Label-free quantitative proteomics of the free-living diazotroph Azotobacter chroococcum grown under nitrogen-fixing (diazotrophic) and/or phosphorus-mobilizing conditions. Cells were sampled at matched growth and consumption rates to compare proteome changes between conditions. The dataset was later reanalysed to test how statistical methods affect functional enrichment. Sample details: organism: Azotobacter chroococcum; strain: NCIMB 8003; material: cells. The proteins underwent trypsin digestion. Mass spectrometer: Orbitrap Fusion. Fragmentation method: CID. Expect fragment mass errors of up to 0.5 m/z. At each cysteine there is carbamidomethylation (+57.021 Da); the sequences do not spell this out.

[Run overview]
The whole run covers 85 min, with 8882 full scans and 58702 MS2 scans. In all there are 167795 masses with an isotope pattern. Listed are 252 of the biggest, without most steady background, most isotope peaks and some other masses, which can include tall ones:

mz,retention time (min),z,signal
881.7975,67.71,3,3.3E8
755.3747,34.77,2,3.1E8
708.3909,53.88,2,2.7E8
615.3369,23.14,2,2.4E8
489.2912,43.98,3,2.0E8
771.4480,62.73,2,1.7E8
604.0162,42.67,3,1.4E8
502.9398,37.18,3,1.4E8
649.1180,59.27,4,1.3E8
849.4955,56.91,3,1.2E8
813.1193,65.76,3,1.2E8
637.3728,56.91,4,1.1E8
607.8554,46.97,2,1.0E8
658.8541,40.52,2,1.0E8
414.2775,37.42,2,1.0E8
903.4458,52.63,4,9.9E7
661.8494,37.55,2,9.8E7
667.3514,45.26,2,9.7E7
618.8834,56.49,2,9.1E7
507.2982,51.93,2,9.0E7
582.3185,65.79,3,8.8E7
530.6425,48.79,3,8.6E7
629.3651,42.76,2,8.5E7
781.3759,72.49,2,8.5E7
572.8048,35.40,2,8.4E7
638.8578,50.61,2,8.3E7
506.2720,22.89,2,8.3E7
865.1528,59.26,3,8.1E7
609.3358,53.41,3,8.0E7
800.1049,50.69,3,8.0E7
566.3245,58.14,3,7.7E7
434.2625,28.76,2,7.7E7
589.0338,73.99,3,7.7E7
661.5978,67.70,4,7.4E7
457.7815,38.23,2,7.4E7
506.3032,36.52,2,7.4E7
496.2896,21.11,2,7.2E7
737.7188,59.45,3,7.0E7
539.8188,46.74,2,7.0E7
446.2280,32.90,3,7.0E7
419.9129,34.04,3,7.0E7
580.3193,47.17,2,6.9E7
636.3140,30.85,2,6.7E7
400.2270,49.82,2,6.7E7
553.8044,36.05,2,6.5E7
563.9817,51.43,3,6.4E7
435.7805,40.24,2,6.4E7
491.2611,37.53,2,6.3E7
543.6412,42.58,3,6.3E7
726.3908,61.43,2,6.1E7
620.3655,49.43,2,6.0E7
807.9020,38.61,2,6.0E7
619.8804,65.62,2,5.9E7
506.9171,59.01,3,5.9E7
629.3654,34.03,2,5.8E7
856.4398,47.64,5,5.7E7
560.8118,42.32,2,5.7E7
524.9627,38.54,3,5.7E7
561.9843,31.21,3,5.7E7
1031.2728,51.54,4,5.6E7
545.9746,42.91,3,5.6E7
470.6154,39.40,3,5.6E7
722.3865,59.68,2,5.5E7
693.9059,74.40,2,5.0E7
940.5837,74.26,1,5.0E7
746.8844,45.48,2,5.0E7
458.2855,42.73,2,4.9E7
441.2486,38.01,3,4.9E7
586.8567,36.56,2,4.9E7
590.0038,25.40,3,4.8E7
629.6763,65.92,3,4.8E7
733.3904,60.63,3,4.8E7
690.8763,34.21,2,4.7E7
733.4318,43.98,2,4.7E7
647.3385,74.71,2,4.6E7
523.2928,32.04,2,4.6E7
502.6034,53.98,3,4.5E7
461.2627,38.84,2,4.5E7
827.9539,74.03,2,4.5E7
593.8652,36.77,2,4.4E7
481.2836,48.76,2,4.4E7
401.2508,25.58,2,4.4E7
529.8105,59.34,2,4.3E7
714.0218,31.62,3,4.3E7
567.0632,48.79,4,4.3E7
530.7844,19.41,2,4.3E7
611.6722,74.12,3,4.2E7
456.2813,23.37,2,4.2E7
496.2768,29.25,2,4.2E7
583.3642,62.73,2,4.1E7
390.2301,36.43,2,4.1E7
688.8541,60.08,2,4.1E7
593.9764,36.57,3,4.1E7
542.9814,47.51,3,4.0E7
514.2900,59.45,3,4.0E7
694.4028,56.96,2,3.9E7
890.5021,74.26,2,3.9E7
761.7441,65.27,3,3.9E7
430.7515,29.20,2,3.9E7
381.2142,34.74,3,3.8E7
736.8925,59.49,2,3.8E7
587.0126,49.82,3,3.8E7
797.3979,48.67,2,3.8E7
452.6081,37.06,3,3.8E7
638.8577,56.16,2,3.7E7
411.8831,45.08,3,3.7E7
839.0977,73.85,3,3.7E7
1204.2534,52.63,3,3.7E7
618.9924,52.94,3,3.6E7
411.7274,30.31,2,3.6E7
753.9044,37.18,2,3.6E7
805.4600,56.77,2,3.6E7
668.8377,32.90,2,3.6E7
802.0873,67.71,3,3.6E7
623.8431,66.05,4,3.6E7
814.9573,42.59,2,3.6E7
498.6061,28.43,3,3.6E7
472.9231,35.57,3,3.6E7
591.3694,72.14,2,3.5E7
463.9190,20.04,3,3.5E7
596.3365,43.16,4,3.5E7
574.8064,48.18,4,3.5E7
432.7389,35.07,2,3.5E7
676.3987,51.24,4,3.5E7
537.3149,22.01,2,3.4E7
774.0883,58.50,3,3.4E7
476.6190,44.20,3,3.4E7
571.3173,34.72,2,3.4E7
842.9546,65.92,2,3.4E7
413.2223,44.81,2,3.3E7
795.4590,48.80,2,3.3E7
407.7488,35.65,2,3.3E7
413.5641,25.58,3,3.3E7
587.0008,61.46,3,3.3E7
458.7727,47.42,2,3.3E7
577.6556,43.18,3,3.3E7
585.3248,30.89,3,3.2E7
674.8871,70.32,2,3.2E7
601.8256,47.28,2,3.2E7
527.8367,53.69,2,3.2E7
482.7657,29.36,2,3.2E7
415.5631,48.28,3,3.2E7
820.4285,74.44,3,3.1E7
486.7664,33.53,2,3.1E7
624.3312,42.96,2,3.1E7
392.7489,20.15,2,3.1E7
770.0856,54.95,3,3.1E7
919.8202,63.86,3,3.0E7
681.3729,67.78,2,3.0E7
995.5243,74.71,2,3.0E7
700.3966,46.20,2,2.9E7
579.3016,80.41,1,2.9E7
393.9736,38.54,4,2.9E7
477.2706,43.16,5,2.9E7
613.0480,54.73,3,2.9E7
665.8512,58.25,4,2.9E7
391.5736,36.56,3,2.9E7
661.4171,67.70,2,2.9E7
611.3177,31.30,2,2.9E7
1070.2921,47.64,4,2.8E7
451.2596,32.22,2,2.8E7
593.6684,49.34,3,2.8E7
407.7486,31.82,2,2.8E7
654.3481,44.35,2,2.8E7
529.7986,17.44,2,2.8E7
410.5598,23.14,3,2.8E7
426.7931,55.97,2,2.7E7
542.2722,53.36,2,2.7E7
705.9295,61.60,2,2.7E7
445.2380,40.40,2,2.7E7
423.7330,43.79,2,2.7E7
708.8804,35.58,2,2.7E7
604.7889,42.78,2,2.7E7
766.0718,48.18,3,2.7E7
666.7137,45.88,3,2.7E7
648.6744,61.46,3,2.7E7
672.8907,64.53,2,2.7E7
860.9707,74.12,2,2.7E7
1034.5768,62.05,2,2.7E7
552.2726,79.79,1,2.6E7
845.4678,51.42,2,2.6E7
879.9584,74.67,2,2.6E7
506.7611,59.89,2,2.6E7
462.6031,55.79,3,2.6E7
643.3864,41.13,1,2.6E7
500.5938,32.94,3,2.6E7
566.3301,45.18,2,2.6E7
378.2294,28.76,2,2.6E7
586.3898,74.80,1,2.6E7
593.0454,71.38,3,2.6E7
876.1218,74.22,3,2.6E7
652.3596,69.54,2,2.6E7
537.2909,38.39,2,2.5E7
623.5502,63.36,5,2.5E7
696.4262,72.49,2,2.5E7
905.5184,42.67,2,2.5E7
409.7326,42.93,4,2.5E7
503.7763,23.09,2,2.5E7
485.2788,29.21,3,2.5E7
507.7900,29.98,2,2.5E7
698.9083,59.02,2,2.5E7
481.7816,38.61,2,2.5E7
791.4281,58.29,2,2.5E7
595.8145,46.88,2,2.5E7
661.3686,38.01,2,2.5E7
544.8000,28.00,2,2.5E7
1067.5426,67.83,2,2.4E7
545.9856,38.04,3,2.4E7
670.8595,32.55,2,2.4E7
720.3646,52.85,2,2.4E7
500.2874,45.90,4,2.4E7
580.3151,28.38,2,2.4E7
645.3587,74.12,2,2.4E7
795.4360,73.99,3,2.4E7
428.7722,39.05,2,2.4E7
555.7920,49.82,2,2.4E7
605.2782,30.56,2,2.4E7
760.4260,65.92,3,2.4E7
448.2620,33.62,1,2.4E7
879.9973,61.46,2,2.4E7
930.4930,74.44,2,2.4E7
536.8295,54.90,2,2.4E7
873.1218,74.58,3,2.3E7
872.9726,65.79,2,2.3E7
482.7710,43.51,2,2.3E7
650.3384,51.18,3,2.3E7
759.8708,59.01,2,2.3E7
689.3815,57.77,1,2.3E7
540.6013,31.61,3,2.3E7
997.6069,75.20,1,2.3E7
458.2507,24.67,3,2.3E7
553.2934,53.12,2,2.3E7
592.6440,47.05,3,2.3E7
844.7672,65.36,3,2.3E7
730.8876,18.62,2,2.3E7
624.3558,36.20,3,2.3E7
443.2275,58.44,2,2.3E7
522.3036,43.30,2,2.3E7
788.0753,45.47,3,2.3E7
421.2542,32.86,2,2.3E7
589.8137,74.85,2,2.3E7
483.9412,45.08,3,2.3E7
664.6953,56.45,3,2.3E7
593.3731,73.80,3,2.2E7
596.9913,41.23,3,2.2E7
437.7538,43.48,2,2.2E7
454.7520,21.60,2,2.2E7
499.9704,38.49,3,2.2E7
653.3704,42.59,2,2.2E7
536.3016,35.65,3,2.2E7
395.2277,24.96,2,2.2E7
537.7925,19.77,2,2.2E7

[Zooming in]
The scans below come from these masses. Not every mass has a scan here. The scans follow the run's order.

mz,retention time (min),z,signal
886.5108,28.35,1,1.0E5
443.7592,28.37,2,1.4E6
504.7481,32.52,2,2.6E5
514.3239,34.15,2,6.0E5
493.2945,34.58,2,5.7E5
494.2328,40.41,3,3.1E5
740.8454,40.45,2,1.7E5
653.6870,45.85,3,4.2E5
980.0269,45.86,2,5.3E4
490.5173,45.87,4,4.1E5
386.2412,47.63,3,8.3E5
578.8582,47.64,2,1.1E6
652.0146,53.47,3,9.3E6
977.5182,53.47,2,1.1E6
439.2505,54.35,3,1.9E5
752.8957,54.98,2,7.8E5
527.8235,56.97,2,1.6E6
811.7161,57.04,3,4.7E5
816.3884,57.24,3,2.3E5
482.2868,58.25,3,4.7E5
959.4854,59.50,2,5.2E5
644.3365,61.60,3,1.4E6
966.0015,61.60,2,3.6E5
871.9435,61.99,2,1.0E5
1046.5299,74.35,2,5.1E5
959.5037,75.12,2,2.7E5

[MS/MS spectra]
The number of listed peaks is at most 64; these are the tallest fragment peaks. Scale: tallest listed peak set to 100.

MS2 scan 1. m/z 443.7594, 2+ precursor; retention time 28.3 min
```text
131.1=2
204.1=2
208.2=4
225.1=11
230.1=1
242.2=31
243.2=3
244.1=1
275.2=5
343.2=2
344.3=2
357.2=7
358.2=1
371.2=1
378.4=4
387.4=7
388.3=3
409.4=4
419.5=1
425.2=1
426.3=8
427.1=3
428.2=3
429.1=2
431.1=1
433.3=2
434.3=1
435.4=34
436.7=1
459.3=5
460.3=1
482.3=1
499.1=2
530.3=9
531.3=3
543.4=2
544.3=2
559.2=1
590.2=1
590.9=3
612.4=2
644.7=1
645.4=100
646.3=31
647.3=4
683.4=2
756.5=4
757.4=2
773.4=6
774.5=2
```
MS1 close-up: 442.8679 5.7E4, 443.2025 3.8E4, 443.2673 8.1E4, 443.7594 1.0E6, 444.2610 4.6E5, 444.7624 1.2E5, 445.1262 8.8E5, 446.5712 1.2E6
Ion assignments: 204.1 is y2, 225.1 is b2-17, 242.2 is b2, 275.2 is y3, 357.2 is b3, 358.2 is b3+i, 387.4 is y8(2+), 428.2 is b4, 459.3 is y5, 460.3 is y5+i, 530.3 is y6, 531.3 is y6+i, 612.4 is b6, 645.4 is y7, 646.3 is y7+i, 683.4 is b7, 756.5 is y8-17, 757.4 is y8-17+i, 773.4 is y8, 774.5 is y8+i
Suggested sequence: LQDAALAGK
ID confidence: almost certain, 99%
Close rivals: none

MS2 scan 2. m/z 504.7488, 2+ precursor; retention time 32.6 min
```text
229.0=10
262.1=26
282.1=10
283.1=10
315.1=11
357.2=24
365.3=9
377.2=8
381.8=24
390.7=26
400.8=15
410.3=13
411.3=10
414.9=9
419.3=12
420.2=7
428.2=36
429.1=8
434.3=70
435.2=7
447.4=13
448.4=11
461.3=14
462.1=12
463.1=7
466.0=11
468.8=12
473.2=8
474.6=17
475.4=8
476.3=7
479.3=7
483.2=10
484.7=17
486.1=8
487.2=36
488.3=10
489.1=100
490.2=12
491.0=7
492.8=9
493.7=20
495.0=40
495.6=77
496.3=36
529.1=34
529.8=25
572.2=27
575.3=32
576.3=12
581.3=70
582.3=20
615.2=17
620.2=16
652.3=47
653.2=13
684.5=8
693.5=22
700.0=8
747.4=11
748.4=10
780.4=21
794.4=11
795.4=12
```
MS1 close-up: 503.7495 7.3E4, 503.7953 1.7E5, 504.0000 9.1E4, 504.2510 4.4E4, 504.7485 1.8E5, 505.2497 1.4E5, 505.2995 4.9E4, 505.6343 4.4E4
Ion assignments: 229.0 is b2, 262.1 is y2, 357.2 is b3, 377.2 is y3, 390.7 is y7(2+), 410.3 is b4-18, 428.2 is b4, 429.1 is b4+i, 434.3 is y4, 435.2 is y4+i, 495.6 is parent-18(2+), 575.3 is b5, 576.3 is b5+i, 581.3 is y5, 582.3 is y5+i, 652.3 is y6, 653.2 is y6+i, 747.4 is b7, 780.4 is y7
Suggested sequence: LDQAFGDSR
ID confidence: almost certain, 99%
Close rivals: none

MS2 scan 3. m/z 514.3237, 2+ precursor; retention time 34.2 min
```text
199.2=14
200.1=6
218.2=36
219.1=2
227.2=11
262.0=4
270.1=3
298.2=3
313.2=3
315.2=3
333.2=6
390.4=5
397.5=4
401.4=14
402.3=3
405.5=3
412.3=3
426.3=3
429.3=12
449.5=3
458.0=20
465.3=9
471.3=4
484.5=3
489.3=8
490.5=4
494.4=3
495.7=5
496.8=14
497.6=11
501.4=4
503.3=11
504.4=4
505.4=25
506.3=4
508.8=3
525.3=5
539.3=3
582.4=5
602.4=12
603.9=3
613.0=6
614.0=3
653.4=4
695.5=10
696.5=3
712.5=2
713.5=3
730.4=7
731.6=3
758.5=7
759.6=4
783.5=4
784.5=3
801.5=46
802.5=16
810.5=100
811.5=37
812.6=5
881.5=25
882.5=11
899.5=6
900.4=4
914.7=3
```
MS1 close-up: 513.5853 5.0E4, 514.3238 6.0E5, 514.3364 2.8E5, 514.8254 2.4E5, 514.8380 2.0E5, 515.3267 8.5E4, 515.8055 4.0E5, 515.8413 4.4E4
Ion assignments: 218.2 is y2, 270.1 is b2, 313.2 is a3, 315.2 is y3-18, 333.2 is y3, 412.3 is b4, 429.3 is y4-17, 458.0 is y9(2+), 503.3 is y5, 504.4 is y5+i, 505.4 is parent-18(2+), 525.3 is b5, 582.4 is b6, 695.5 is b7, 696.5 is b7+i, 758.5 is y8, 759.6 is y8+i, 810.5 is b8, 811.5 is b8+i, 881.5 is b9, 882.5 is b9+i
Suggested sequence: LRAALGLDAK
ID confidence: almost certain, 99%
Close rivals: none

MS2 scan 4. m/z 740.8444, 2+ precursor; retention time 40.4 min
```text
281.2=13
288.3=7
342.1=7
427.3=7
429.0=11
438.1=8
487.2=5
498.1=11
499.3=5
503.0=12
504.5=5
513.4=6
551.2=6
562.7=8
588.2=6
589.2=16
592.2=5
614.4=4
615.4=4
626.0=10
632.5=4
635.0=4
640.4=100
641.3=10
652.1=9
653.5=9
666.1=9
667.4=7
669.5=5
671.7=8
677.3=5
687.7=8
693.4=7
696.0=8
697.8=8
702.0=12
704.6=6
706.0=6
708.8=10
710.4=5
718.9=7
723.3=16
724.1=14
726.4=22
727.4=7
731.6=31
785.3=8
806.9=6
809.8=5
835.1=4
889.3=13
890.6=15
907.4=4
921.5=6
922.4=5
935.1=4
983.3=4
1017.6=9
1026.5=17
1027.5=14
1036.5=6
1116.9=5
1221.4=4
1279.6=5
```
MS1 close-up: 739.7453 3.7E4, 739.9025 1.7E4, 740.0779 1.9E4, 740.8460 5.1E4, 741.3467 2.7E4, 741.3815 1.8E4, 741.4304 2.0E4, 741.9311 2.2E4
Ion assignments: 281.2 is b3-18, 342.1 is y2, 427.3 is a5, 438.1 is b5-17, 498.1 is y3, 592.2 is b6, 640.4 is y10(2+), 652.1 is b11(2+), 697.8 is y11(2+), 726.4 is y5, 731.6 is parent-18(2+), 889.3 is y6, 983.3 is b9, 1026.5 is y7, 1027.5 is y7+i, 1279.6 is y10
Suggested sequence: SNPGVHYLDRYC
ID confidence: almost certain, 99%
Close rivals: none

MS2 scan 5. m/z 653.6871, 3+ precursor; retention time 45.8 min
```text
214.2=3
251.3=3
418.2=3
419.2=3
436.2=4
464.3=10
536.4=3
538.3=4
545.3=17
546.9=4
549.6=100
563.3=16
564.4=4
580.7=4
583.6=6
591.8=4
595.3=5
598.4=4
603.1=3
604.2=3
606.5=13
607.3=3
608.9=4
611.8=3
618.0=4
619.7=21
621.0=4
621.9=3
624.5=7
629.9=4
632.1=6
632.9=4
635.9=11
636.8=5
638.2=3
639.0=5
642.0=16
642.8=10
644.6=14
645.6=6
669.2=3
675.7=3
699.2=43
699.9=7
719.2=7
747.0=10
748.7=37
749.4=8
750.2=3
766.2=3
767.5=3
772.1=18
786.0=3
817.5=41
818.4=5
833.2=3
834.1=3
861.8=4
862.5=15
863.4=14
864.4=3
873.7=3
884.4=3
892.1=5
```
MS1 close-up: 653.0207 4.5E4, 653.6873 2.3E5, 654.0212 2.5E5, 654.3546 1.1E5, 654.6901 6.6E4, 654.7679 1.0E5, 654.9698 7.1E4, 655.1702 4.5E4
Ion assignments: 214.2 is b3, 464.3 is b5, 545.3 is b6-18 or y14(3+), 549.6 is y9(2+), 563.3 is b6, 564.4 is b6+i, 699.2 is y12(2+), 748.7 is y13(2+), 862.5 is b9
Suggested sequence: AAALHVSPDGRFLYATNR
ID confidence: almost certain, 99%
Close rivals: none

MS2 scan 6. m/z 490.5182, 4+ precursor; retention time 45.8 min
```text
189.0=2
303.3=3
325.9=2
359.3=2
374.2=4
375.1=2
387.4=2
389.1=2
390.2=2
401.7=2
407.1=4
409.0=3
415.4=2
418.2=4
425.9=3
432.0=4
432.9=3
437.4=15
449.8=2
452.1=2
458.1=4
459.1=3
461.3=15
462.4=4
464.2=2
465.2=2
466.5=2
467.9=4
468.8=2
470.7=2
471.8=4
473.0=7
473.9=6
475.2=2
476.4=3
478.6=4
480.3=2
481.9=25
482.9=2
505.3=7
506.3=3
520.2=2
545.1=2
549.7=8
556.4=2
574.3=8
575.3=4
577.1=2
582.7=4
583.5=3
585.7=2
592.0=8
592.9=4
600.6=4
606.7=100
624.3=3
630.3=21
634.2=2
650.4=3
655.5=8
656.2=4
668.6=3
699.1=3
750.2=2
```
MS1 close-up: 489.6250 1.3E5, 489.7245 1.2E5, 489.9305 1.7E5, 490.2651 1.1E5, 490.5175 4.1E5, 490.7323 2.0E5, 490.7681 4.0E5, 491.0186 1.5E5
Ion assignments: 437.4 is y11(3+), 461.3 is y4, 462.4 is y4+i, 606.7 is y10(2+), 630.3 is y17(3+), 650.4 is b7
Suggested sequence: AAALHVSPDGRFLYATNR
ID confidence: almost certain, 99%
Close rivals: none

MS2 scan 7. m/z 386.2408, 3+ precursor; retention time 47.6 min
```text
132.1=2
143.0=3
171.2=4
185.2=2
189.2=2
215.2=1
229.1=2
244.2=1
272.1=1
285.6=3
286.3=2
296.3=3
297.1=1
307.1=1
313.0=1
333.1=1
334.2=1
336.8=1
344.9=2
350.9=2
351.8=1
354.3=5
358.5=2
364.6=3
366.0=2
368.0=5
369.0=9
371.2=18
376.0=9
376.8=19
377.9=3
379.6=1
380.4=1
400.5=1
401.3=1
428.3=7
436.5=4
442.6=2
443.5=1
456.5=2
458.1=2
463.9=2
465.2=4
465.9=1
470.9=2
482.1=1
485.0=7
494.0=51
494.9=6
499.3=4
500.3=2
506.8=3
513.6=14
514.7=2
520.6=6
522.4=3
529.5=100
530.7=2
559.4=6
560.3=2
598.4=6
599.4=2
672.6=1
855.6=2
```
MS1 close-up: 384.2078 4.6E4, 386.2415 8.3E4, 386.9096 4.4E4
Ion assignments: 189.2 is y2, 494.0 is y9(2+), 499.3 is b5, 513.6 is b10(2+), 529.5 is y10(2+), 559.4 is y5, 560.3 is y5+i, 598.4 is b6, 599.4 is b6+i
Suggested sequence: VAEKAVKELGL
ID confidence: almost certain, 99%
Close rivals: none

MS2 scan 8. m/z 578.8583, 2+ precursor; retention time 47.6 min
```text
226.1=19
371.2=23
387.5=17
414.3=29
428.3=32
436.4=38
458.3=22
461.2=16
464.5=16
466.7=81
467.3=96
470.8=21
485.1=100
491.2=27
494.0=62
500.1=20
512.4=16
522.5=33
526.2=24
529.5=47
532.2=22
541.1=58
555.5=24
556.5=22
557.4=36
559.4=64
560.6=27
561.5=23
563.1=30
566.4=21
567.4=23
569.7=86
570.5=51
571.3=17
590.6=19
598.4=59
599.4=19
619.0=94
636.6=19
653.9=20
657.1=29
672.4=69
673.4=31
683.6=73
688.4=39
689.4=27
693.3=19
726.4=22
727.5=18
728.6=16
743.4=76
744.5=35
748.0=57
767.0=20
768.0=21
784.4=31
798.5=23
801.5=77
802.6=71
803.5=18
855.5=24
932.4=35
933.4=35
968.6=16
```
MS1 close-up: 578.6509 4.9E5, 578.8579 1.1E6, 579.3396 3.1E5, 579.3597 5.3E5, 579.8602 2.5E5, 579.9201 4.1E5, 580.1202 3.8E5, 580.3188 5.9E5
The same neutral mass as scan 7, in a different charge state and at about the same time. Recurring here: that scan's b6, y5, y9(2+) and y10(2+).
Ion assignments: 428.3 is b4, 494.0 is y9(2+), 529.5 is y10(2+), 559.4 is y5, 569.7 is parent-18(2+), 598.4 is b6, 599.4 is b6+i, 726.4 is b7, 855.5 is b8, 968.6 is b9
Suggested sequence: VAEKAVKELGL
ID confidence: almost certain, 99%
Close rivals: none

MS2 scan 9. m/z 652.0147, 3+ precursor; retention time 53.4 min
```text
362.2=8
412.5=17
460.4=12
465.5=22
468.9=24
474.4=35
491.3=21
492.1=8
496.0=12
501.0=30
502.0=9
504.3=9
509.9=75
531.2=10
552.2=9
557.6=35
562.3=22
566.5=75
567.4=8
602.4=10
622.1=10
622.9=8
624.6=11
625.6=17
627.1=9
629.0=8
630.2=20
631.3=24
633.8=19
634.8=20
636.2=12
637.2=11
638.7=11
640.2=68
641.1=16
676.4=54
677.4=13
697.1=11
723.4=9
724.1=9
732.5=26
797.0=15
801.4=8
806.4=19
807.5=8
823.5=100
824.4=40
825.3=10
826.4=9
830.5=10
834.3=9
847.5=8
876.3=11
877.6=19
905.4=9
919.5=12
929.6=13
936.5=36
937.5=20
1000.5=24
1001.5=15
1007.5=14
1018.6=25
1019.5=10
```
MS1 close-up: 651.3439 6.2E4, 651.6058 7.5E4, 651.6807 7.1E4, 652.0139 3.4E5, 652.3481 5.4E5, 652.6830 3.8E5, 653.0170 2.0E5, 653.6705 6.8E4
Ion assignments: 362.2 is y3, 474.4 is b9(2+), 491.3 is y4, 492.1 is y4+i, 501.0 is b10-18(2+), 504.3 is y9(2+), 509.9 is b10(2+), 562.3 is y5, 566.5 is b11(2+), 640.2 is b12(2+), 676.4 is y6, 677.4 is y6+i, 697.1 is b13(2+), 732.5 is b14(2+), 797.0 is b15(2+), 806.4 is y7-17, 807.5 is y7-17+i, 823.5 is y7, 824.4 is y7+i, 830.5 is b8-18, 847.5 is b16(2+), 877.6 is y16(2+), 936.5 is y8, 937.5 is y8+i, 1007.5 is y9, 1018.6 is b10, 1019.5 is b10+i
Suggested sequence: EAPLHVSNVAIFNAETNK
ID confidence: almost certain, 99%
Close rivals: none

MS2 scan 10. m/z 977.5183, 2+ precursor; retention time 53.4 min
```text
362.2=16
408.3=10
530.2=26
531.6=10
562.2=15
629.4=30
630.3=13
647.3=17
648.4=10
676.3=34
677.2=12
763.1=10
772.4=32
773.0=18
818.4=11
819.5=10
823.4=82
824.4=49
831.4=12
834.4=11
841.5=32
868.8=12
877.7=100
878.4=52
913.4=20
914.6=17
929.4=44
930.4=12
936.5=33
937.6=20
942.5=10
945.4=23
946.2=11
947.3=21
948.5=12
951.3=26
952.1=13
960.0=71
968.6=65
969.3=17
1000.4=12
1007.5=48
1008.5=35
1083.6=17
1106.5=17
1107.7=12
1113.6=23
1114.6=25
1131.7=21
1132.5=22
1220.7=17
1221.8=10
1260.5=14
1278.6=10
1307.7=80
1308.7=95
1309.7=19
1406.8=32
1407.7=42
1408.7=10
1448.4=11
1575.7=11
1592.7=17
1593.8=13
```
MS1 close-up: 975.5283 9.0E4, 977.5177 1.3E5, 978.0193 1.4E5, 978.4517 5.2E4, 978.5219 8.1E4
Same neutral mass as scan 9, in a different charge state and at about the same time. Recurring here: scan 9's y3, y5, y6, y7, y8, y9 and y16(2+).
Ion assignments: 362.2 is y3, 530.2 is b5-18, 562.2 is y5, 629.4 is b6-18, 630.3 is b6-18+i, 647.3 is b6, 676.3 is y6, 677.2 is y6+i, 772.4 is y14(2+), 823.4 is y7, 824.4 is y7+i, 831.4 is b8-17, 877.7 is y16(2+), 929.4 is b9-18, 936.5 is y8, 937.6 is y8+i, 968.6 is parent-18(2+), 1007.5 is y9, 1008.5 is y9+i, 1106.5 is y10, 1107.7 is y10+i, 1113.6 is b11-18, 1114.6 is b11-17, 1131.7 is b11, 1220.7 is y11, 1221.8 is y11+i, 1278.6 is b12, 1307.7 is y12, 1406.8 is y13, 1575.7 is b15-17, 1592.7 is b15, 1593.8 is b15+i
Suggested sequence: EAPLHVSNVAIFNAETNK
ID confidence: almost certain, 99%
Close rivals: none

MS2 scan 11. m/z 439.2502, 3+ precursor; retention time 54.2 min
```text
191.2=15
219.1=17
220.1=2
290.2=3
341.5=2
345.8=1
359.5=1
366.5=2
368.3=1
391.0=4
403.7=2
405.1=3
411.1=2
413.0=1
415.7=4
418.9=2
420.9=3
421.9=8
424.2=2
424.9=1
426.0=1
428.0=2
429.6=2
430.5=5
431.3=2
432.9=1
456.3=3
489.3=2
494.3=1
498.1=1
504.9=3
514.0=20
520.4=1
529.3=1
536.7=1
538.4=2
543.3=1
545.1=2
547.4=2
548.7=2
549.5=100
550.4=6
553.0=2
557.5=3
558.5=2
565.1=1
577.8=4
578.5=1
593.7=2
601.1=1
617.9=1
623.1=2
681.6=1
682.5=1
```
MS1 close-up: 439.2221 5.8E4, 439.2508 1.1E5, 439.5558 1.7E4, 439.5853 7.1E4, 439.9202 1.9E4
Ion assignments: 191.2 is a2, 219.1 is b2, 290.2 is b3, 341.5 is y6(2+), 391.0 is y7(2+), 405.1 is b4, 456.3 is y8(2+), 514.0 is y9(2+) or b10-18(2+), 549.5 is y10(2+)
Suggested sequence: AFADMVPAIKPR
ID confidence: about even, 50%
Close rivals: AFADMVPALKPR [about even, 50%]
These differ only by I and L, which have the same mass.

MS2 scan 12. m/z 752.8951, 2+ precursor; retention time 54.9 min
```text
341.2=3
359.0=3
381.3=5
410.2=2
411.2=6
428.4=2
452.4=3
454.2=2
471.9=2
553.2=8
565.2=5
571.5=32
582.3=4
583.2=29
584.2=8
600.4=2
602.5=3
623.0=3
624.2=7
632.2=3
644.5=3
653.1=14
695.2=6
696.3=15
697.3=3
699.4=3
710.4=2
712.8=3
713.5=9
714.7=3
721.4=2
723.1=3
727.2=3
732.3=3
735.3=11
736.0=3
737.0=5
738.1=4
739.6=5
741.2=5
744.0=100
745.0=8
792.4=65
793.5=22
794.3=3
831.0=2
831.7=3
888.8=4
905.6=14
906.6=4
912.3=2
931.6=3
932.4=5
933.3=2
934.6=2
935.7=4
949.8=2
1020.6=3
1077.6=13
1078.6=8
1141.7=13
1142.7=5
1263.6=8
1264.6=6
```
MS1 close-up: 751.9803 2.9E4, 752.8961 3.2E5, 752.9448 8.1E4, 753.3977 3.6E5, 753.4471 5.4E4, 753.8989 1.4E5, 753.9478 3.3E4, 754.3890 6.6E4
Ion assignments: 381.3 is y3, 410.2 is b4-18, 411.2 is b4-17, 452.4 is y4, 553.2 is y5, 582.3 is b6-18, 583.2 is b6-17, 584.2 is b6-17+i, 696.3 is b7-17, 697.3 is b7-17+i, 713.5 is b7, 744.0 is parent-18(2+), 792.4 is y8, 793.5 is y8+i, 905.6 is y9, 906.6 is y9+i, 1020.6 is y10, 1077.6 is y11, 1078.6 is y11+i, 1263.6 is y13, 1264.6 is y13+i
Suggested sequence: QLGEGDLPAATASFK
ID confidence: almost certain, 99%
Close rivals: none

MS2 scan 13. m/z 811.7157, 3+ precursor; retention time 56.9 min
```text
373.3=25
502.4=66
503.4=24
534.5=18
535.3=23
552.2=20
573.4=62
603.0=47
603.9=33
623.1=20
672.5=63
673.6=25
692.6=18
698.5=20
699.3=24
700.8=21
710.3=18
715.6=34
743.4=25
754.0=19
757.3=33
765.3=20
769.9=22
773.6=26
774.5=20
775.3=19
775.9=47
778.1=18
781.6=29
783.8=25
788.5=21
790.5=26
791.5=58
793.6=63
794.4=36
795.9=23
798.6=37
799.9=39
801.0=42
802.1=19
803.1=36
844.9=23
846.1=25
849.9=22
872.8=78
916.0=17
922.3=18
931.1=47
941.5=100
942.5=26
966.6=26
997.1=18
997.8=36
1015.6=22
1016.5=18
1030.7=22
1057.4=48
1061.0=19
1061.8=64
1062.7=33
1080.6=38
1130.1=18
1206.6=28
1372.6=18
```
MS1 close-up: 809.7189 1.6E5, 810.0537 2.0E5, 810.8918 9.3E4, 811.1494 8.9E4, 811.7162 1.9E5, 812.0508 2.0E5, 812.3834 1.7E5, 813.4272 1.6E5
Ion assignments: 373.3 is y3 or b3, 502.4 is y4, 503.4 is y4+i, 573.4 is y5, 672.5 is y6, 673.6 is y6+i, 715.6 is b14(2+), 743.4 is y7, 846.1 is b16(2+), 931.1 is b18(2+), 966.6 is b19(2+), 1057.4 is b10, 1061.8 is y10, 1062.7 is y10+i, 1080.6 is b21(2+), 1130.1 is b22(2+), 1372.6 is b13
Suggested sequence: CPDTPANTTVDAEGCTAVAEVVR
ID confidence: highly likely, 90%
Close rivals: none

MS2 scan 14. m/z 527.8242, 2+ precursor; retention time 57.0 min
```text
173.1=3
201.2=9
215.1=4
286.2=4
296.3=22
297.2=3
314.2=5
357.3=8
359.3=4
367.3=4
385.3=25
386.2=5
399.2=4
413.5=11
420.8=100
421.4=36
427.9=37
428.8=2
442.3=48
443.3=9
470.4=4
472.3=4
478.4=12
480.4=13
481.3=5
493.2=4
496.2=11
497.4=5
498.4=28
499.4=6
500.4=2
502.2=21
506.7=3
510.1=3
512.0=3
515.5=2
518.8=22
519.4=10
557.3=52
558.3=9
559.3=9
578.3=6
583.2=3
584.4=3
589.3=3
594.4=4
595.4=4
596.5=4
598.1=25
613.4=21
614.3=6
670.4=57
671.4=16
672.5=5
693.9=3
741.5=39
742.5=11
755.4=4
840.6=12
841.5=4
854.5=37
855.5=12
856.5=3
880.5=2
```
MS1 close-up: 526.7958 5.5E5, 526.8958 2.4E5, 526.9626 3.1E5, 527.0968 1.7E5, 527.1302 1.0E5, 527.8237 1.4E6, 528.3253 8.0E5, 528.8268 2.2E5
Ion assignments: 173.1 is a2, 201.2 is b2, 286.2 is a3, 296.3 is b3-18, 314.2 is b3, 357.3 is a4, 367.3 is b4-18, 385.3 is b4, 386.2 is b4+i, 427.9 is y8(2+), 442.3 is y4, 443.3 is y4+i, 478.4 is y9(2+), 480.4 is b5-18, 481.3 is b5-18+i, 498.4 is b5, 499.4 is b5+i, 518.8 is parent-18(2+), 557.3 is y5, 558.3 is y5+i, 595.4 is b6-18, 613.4 is b6, 614.3 is b6+i, 670.4 is y6, 671.4 is y6+i, 741.5 is y7, 742.5 is y7+i, 854.5 is y8, 855.5 is y8+i, 880.5 is b9
Suggested sequence: VTLALDPGLR
ID confidence: almost certain, 99%
Close rivals: none

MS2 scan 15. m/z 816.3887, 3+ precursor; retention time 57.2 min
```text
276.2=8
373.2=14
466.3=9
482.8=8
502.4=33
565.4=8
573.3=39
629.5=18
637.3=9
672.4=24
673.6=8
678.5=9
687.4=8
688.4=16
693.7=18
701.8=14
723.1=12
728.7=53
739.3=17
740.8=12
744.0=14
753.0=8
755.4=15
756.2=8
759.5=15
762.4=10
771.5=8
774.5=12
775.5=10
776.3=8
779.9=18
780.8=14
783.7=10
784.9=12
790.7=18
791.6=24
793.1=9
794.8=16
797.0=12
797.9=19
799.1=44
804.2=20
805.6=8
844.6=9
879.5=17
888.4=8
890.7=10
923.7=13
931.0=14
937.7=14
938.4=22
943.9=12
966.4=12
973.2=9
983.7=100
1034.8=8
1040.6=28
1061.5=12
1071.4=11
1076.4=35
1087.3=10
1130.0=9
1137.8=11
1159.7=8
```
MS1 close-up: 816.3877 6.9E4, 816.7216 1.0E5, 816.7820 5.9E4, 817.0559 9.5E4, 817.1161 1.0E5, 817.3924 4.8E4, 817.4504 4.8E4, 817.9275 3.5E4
Ion assignments: none made
Suggested sequence: none found

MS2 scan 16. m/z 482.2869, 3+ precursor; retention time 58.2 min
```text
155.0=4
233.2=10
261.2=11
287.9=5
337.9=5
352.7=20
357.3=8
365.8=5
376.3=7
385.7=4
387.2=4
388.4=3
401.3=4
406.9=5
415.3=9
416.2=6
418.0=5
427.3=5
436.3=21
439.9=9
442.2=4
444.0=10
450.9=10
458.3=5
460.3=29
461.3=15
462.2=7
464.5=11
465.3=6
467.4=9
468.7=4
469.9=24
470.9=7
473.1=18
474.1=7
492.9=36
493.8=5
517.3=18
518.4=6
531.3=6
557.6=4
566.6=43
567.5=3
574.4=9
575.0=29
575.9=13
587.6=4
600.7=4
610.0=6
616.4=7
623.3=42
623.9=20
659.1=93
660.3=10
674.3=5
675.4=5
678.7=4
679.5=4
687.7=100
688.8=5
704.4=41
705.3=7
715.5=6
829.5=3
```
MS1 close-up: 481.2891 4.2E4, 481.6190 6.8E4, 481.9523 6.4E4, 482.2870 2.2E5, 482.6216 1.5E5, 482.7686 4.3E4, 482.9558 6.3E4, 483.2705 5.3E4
Ion assignments: 365.8 is b7(2+), 415.3 is b8(2+), 436.3 is y7(2+), 439.9 is y11(3+), 492.9 is y8(2+), 517.3 is y4, 518.4 is y4+i, 566.6 is y9(2+), 574.4 is b6, 616.4 is y5, 623.3 is y10(2+), 659.1 is y11(2+), 687.7 is y12(2+), 715.5 is y6, 829.5 is b8
Suggested sequence: AGANFLRVVEQIK
ID confidence: almost certain, 99%
Close rivals: none

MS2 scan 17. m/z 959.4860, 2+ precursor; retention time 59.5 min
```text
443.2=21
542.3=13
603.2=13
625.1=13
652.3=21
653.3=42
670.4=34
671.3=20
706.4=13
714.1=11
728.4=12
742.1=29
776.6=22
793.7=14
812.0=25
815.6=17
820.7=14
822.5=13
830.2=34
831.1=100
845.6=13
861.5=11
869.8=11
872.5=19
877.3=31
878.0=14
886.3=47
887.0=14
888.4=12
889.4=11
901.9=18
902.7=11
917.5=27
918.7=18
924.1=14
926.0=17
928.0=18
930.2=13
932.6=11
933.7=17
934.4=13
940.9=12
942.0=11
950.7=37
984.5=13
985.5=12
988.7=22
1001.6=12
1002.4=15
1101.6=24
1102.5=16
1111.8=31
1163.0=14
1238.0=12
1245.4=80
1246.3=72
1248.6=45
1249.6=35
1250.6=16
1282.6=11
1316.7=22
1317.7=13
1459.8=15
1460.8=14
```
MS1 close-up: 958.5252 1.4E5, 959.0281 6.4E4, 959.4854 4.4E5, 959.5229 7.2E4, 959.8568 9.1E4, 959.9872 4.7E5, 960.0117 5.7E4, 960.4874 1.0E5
Ion assignments: 443.2 is b5-17, 625.1 is y12(2+), 652.3 is b7-18, 653.3 is b7-17, 670.4 is b7, 671.3 is b7+i, 886.3 is b18(2+), 917.5 is y9, 918.7 is y9+i, 950.7 is parent-18(2+), 984.5 is b10-17, 988.7 is y10, 1001.6 is b10, 1248.6 is y12, 1249.6 is y12+i, 1282.6 is b13-17
Suggested sequence: QGGGCPLPYAGKIEASAIE
ID confidence: highly likely, 90%
Close rivals: none

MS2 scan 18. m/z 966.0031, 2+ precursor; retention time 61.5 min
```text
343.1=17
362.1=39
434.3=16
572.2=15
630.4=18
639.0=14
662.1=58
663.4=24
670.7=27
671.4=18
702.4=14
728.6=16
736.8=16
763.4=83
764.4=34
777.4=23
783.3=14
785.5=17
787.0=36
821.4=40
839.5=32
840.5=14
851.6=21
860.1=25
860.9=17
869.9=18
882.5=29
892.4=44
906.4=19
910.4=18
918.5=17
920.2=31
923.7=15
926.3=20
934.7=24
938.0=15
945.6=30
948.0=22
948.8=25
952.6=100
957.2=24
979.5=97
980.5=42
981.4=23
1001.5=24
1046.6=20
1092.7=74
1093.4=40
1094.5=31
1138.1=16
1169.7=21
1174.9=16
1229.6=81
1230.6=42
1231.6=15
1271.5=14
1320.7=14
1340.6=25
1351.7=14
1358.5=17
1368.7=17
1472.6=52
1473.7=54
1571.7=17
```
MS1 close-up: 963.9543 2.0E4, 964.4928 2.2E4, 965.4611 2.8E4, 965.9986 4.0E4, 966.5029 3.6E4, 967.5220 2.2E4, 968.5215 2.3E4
Ion assignments: 434.3 is y3, 702.4 is b6, 736.8 is y12(2+), 763.4 is y6, 764.4 is y6+i, 821.4 is b7-18, 839.5 is b7, 840.5 is b7+i, 860.1 is y14(2+), 892.4 is y7, 952.6 is b8, 957.2 is parent-18(2+), 979.5 is y8, 980.5 is y8+i, 1092.7 is y9, 1229.6 is y10, 1230.6 is y10+i, 1340.6 is y11-17, 1351.7 is b12-17, 1368.7 is b12, 1472.6 is y12, 1473.7 is y12+i, 1571.7 is y13
Suggested sequence: VLFVDQHLSETVEQMR
ID confidence: almost certain, 99%
Close rivals: none

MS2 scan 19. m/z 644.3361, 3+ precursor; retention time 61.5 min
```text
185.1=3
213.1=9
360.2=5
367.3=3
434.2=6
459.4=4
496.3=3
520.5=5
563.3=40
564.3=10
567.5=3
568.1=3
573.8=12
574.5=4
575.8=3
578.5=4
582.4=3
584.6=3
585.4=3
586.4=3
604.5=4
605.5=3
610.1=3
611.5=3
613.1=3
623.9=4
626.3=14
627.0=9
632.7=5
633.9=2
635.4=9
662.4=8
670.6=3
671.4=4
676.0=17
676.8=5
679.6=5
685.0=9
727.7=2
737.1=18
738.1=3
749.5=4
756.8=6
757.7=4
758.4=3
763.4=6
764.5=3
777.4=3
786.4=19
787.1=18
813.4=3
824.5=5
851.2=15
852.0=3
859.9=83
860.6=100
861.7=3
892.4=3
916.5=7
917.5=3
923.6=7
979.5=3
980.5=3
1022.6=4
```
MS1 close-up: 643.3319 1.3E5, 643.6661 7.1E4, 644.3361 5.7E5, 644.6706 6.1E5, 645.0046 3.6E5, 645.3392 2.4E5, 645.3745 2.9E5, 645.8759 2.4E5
Same neutral mass as scan 18, at another charge and at about the same time. The peaks in common include that scan's y3, y6, y7, y8, y12(2+) and y14(2+).
Ion assignments: 213.1 is b2, 360.2 is b3, 434.2 is y3, 459.4 is b4, 563.3 is y4, 564.3 is y4+i, 573.8 is y14(3+), 574.5 is b5, 626.3 is b11-18(2+), 635.4 is b11(2+), 662.4 is y5, 676.0 is b12-18(2+), 685.0 is b12(2+), 737.1 is y12(2+), 749.5 is b13(2+), 763.4 is y6, 764.5 is y6+i, 786.4 is y13(2+), 813.4 is b14(2+), 851.2 is y14-18(2+), 859.9 is y14(2+), 892.4 is y7, 916.5 is y15(2+), 979.5 is y8, 1022.6 is b9-17
Suggested sequence: VLFVDQHLSETVEQMR
ID confidence: almost certain, 99%
Close rivals: none

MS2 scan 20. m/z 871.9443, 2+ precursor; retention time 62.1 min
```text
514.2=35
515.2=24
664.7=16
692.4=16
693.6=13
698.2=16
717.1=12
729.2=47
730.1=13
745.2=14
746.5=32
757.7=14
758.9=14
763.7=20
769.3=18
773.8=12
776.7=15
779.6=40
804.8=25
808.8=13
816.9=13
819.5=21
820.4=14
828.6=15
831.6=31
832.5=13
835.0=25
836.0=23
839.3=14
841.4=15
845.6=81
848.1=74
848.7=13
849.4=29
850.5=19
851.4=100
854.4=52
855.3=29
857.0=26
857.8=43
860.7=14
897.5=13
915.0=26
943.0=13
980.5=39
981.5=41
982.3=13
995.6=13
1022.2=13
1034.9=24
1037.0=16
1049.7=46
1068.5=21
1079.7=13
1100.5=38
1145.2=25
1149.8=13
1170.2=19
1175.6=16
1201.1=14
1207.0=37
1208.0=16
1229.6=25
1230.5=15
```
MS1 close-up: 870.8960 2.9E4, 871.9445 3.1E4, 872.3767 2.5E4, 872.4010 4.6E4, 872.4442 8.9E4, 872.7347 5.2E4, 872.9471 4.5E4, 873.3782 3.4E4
Ion assignments: 514.2 is y4, 698.2 is y6, 745.2 is b7-18, 980.5 is y9, 1079.7 is y10, 1229.6 is b12, 1230.5 is b12+i
Suggested sequence: MNSAEMVGPQALPELR
ID confidence: highly likely, 90%
Close rivals: none

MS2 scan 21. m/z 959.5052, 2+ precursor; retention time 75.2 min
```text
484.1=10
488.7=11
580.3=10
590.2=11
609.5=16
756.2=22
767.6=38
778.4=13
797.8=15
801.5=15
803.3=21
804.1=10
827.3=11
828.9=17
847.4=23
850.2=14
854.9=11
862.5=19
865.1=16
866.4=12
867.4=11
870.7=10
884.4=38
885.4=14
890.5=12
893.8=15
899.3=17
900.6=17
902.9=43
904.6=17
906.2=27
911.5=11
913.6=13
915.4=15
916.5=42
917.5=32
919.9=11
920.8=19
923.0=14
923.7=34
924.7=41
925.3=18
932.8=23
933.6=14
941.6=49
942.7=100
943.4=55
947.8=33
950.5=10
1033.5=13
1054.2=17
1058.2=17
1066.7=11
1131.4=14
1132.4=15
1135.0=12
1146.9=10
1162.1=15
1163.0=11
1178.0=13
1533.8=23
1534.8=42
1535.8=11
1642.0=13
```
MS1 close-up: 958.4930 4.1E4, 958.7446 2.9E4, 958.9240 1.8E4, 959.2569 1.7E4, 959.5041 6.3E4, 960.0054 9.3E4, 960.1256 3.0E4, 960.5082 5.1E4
Ion assignments: 609.5 is y5, 756.2 is y6, 767.6 is y13(2+), 884.4 is b9-18, 885.4 is b9-18+i, 950.5 is parent-18(2+), 1533.8 is y13
Suggested sequence: TVIAPSFADIFFNNSFK
ID confidence: less likely, 30%
Close rivals: none

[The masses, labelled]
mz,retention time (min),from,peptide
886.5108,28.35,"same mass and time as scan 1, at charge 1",LQDAALAGK
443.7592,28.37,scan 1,LQDAALAGK
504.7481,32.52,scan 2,LDQAFGDSR
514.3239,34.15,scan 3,LRAALGLDAK
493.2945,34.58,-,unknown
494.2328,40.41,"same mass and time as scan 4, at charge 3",SNPGVHYLDRYC
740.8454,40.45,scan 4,SNPGVHYLDRYC
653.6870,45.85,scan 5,AAALHVSPDGRFLYATNR
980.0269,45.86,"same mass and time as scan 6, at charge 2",AAALHVSPDGRFLYATNR
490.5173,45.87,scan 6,AAALHVSPDGRFLYATNR
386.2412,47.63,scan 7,VAEKAVKELGL
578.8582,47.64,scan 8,VAEKAVKELGL
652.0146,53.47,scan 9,EAPLHVSNVAIFNAETNK
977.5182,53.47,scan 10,EAPLHVSNVAIFNAETNK
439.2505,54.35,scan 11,AFADMVPAIKPR (I or L uncertain)
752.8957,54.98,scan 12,QLGEGDLPAATASFK
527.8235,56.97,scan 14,VTLALDPGLR
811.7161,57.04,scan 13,CPDTPANTTVDAEGCTAVAEVVR
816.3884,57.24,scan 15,unknown
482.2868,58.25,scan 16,AGANFLRVVEQIK
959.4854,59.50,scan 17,QGGGCPLPYAGKIEASAIE
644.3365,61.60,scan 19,VLFVDQHLSETVEQMR
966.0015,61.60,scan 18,VLFVDQHLSETVEQMR
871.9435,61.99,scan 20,MNSAEMVGPQALPELR
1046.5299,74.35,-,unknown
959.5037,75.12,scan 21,TVIAPSFADIFFNNSFK (only a guess)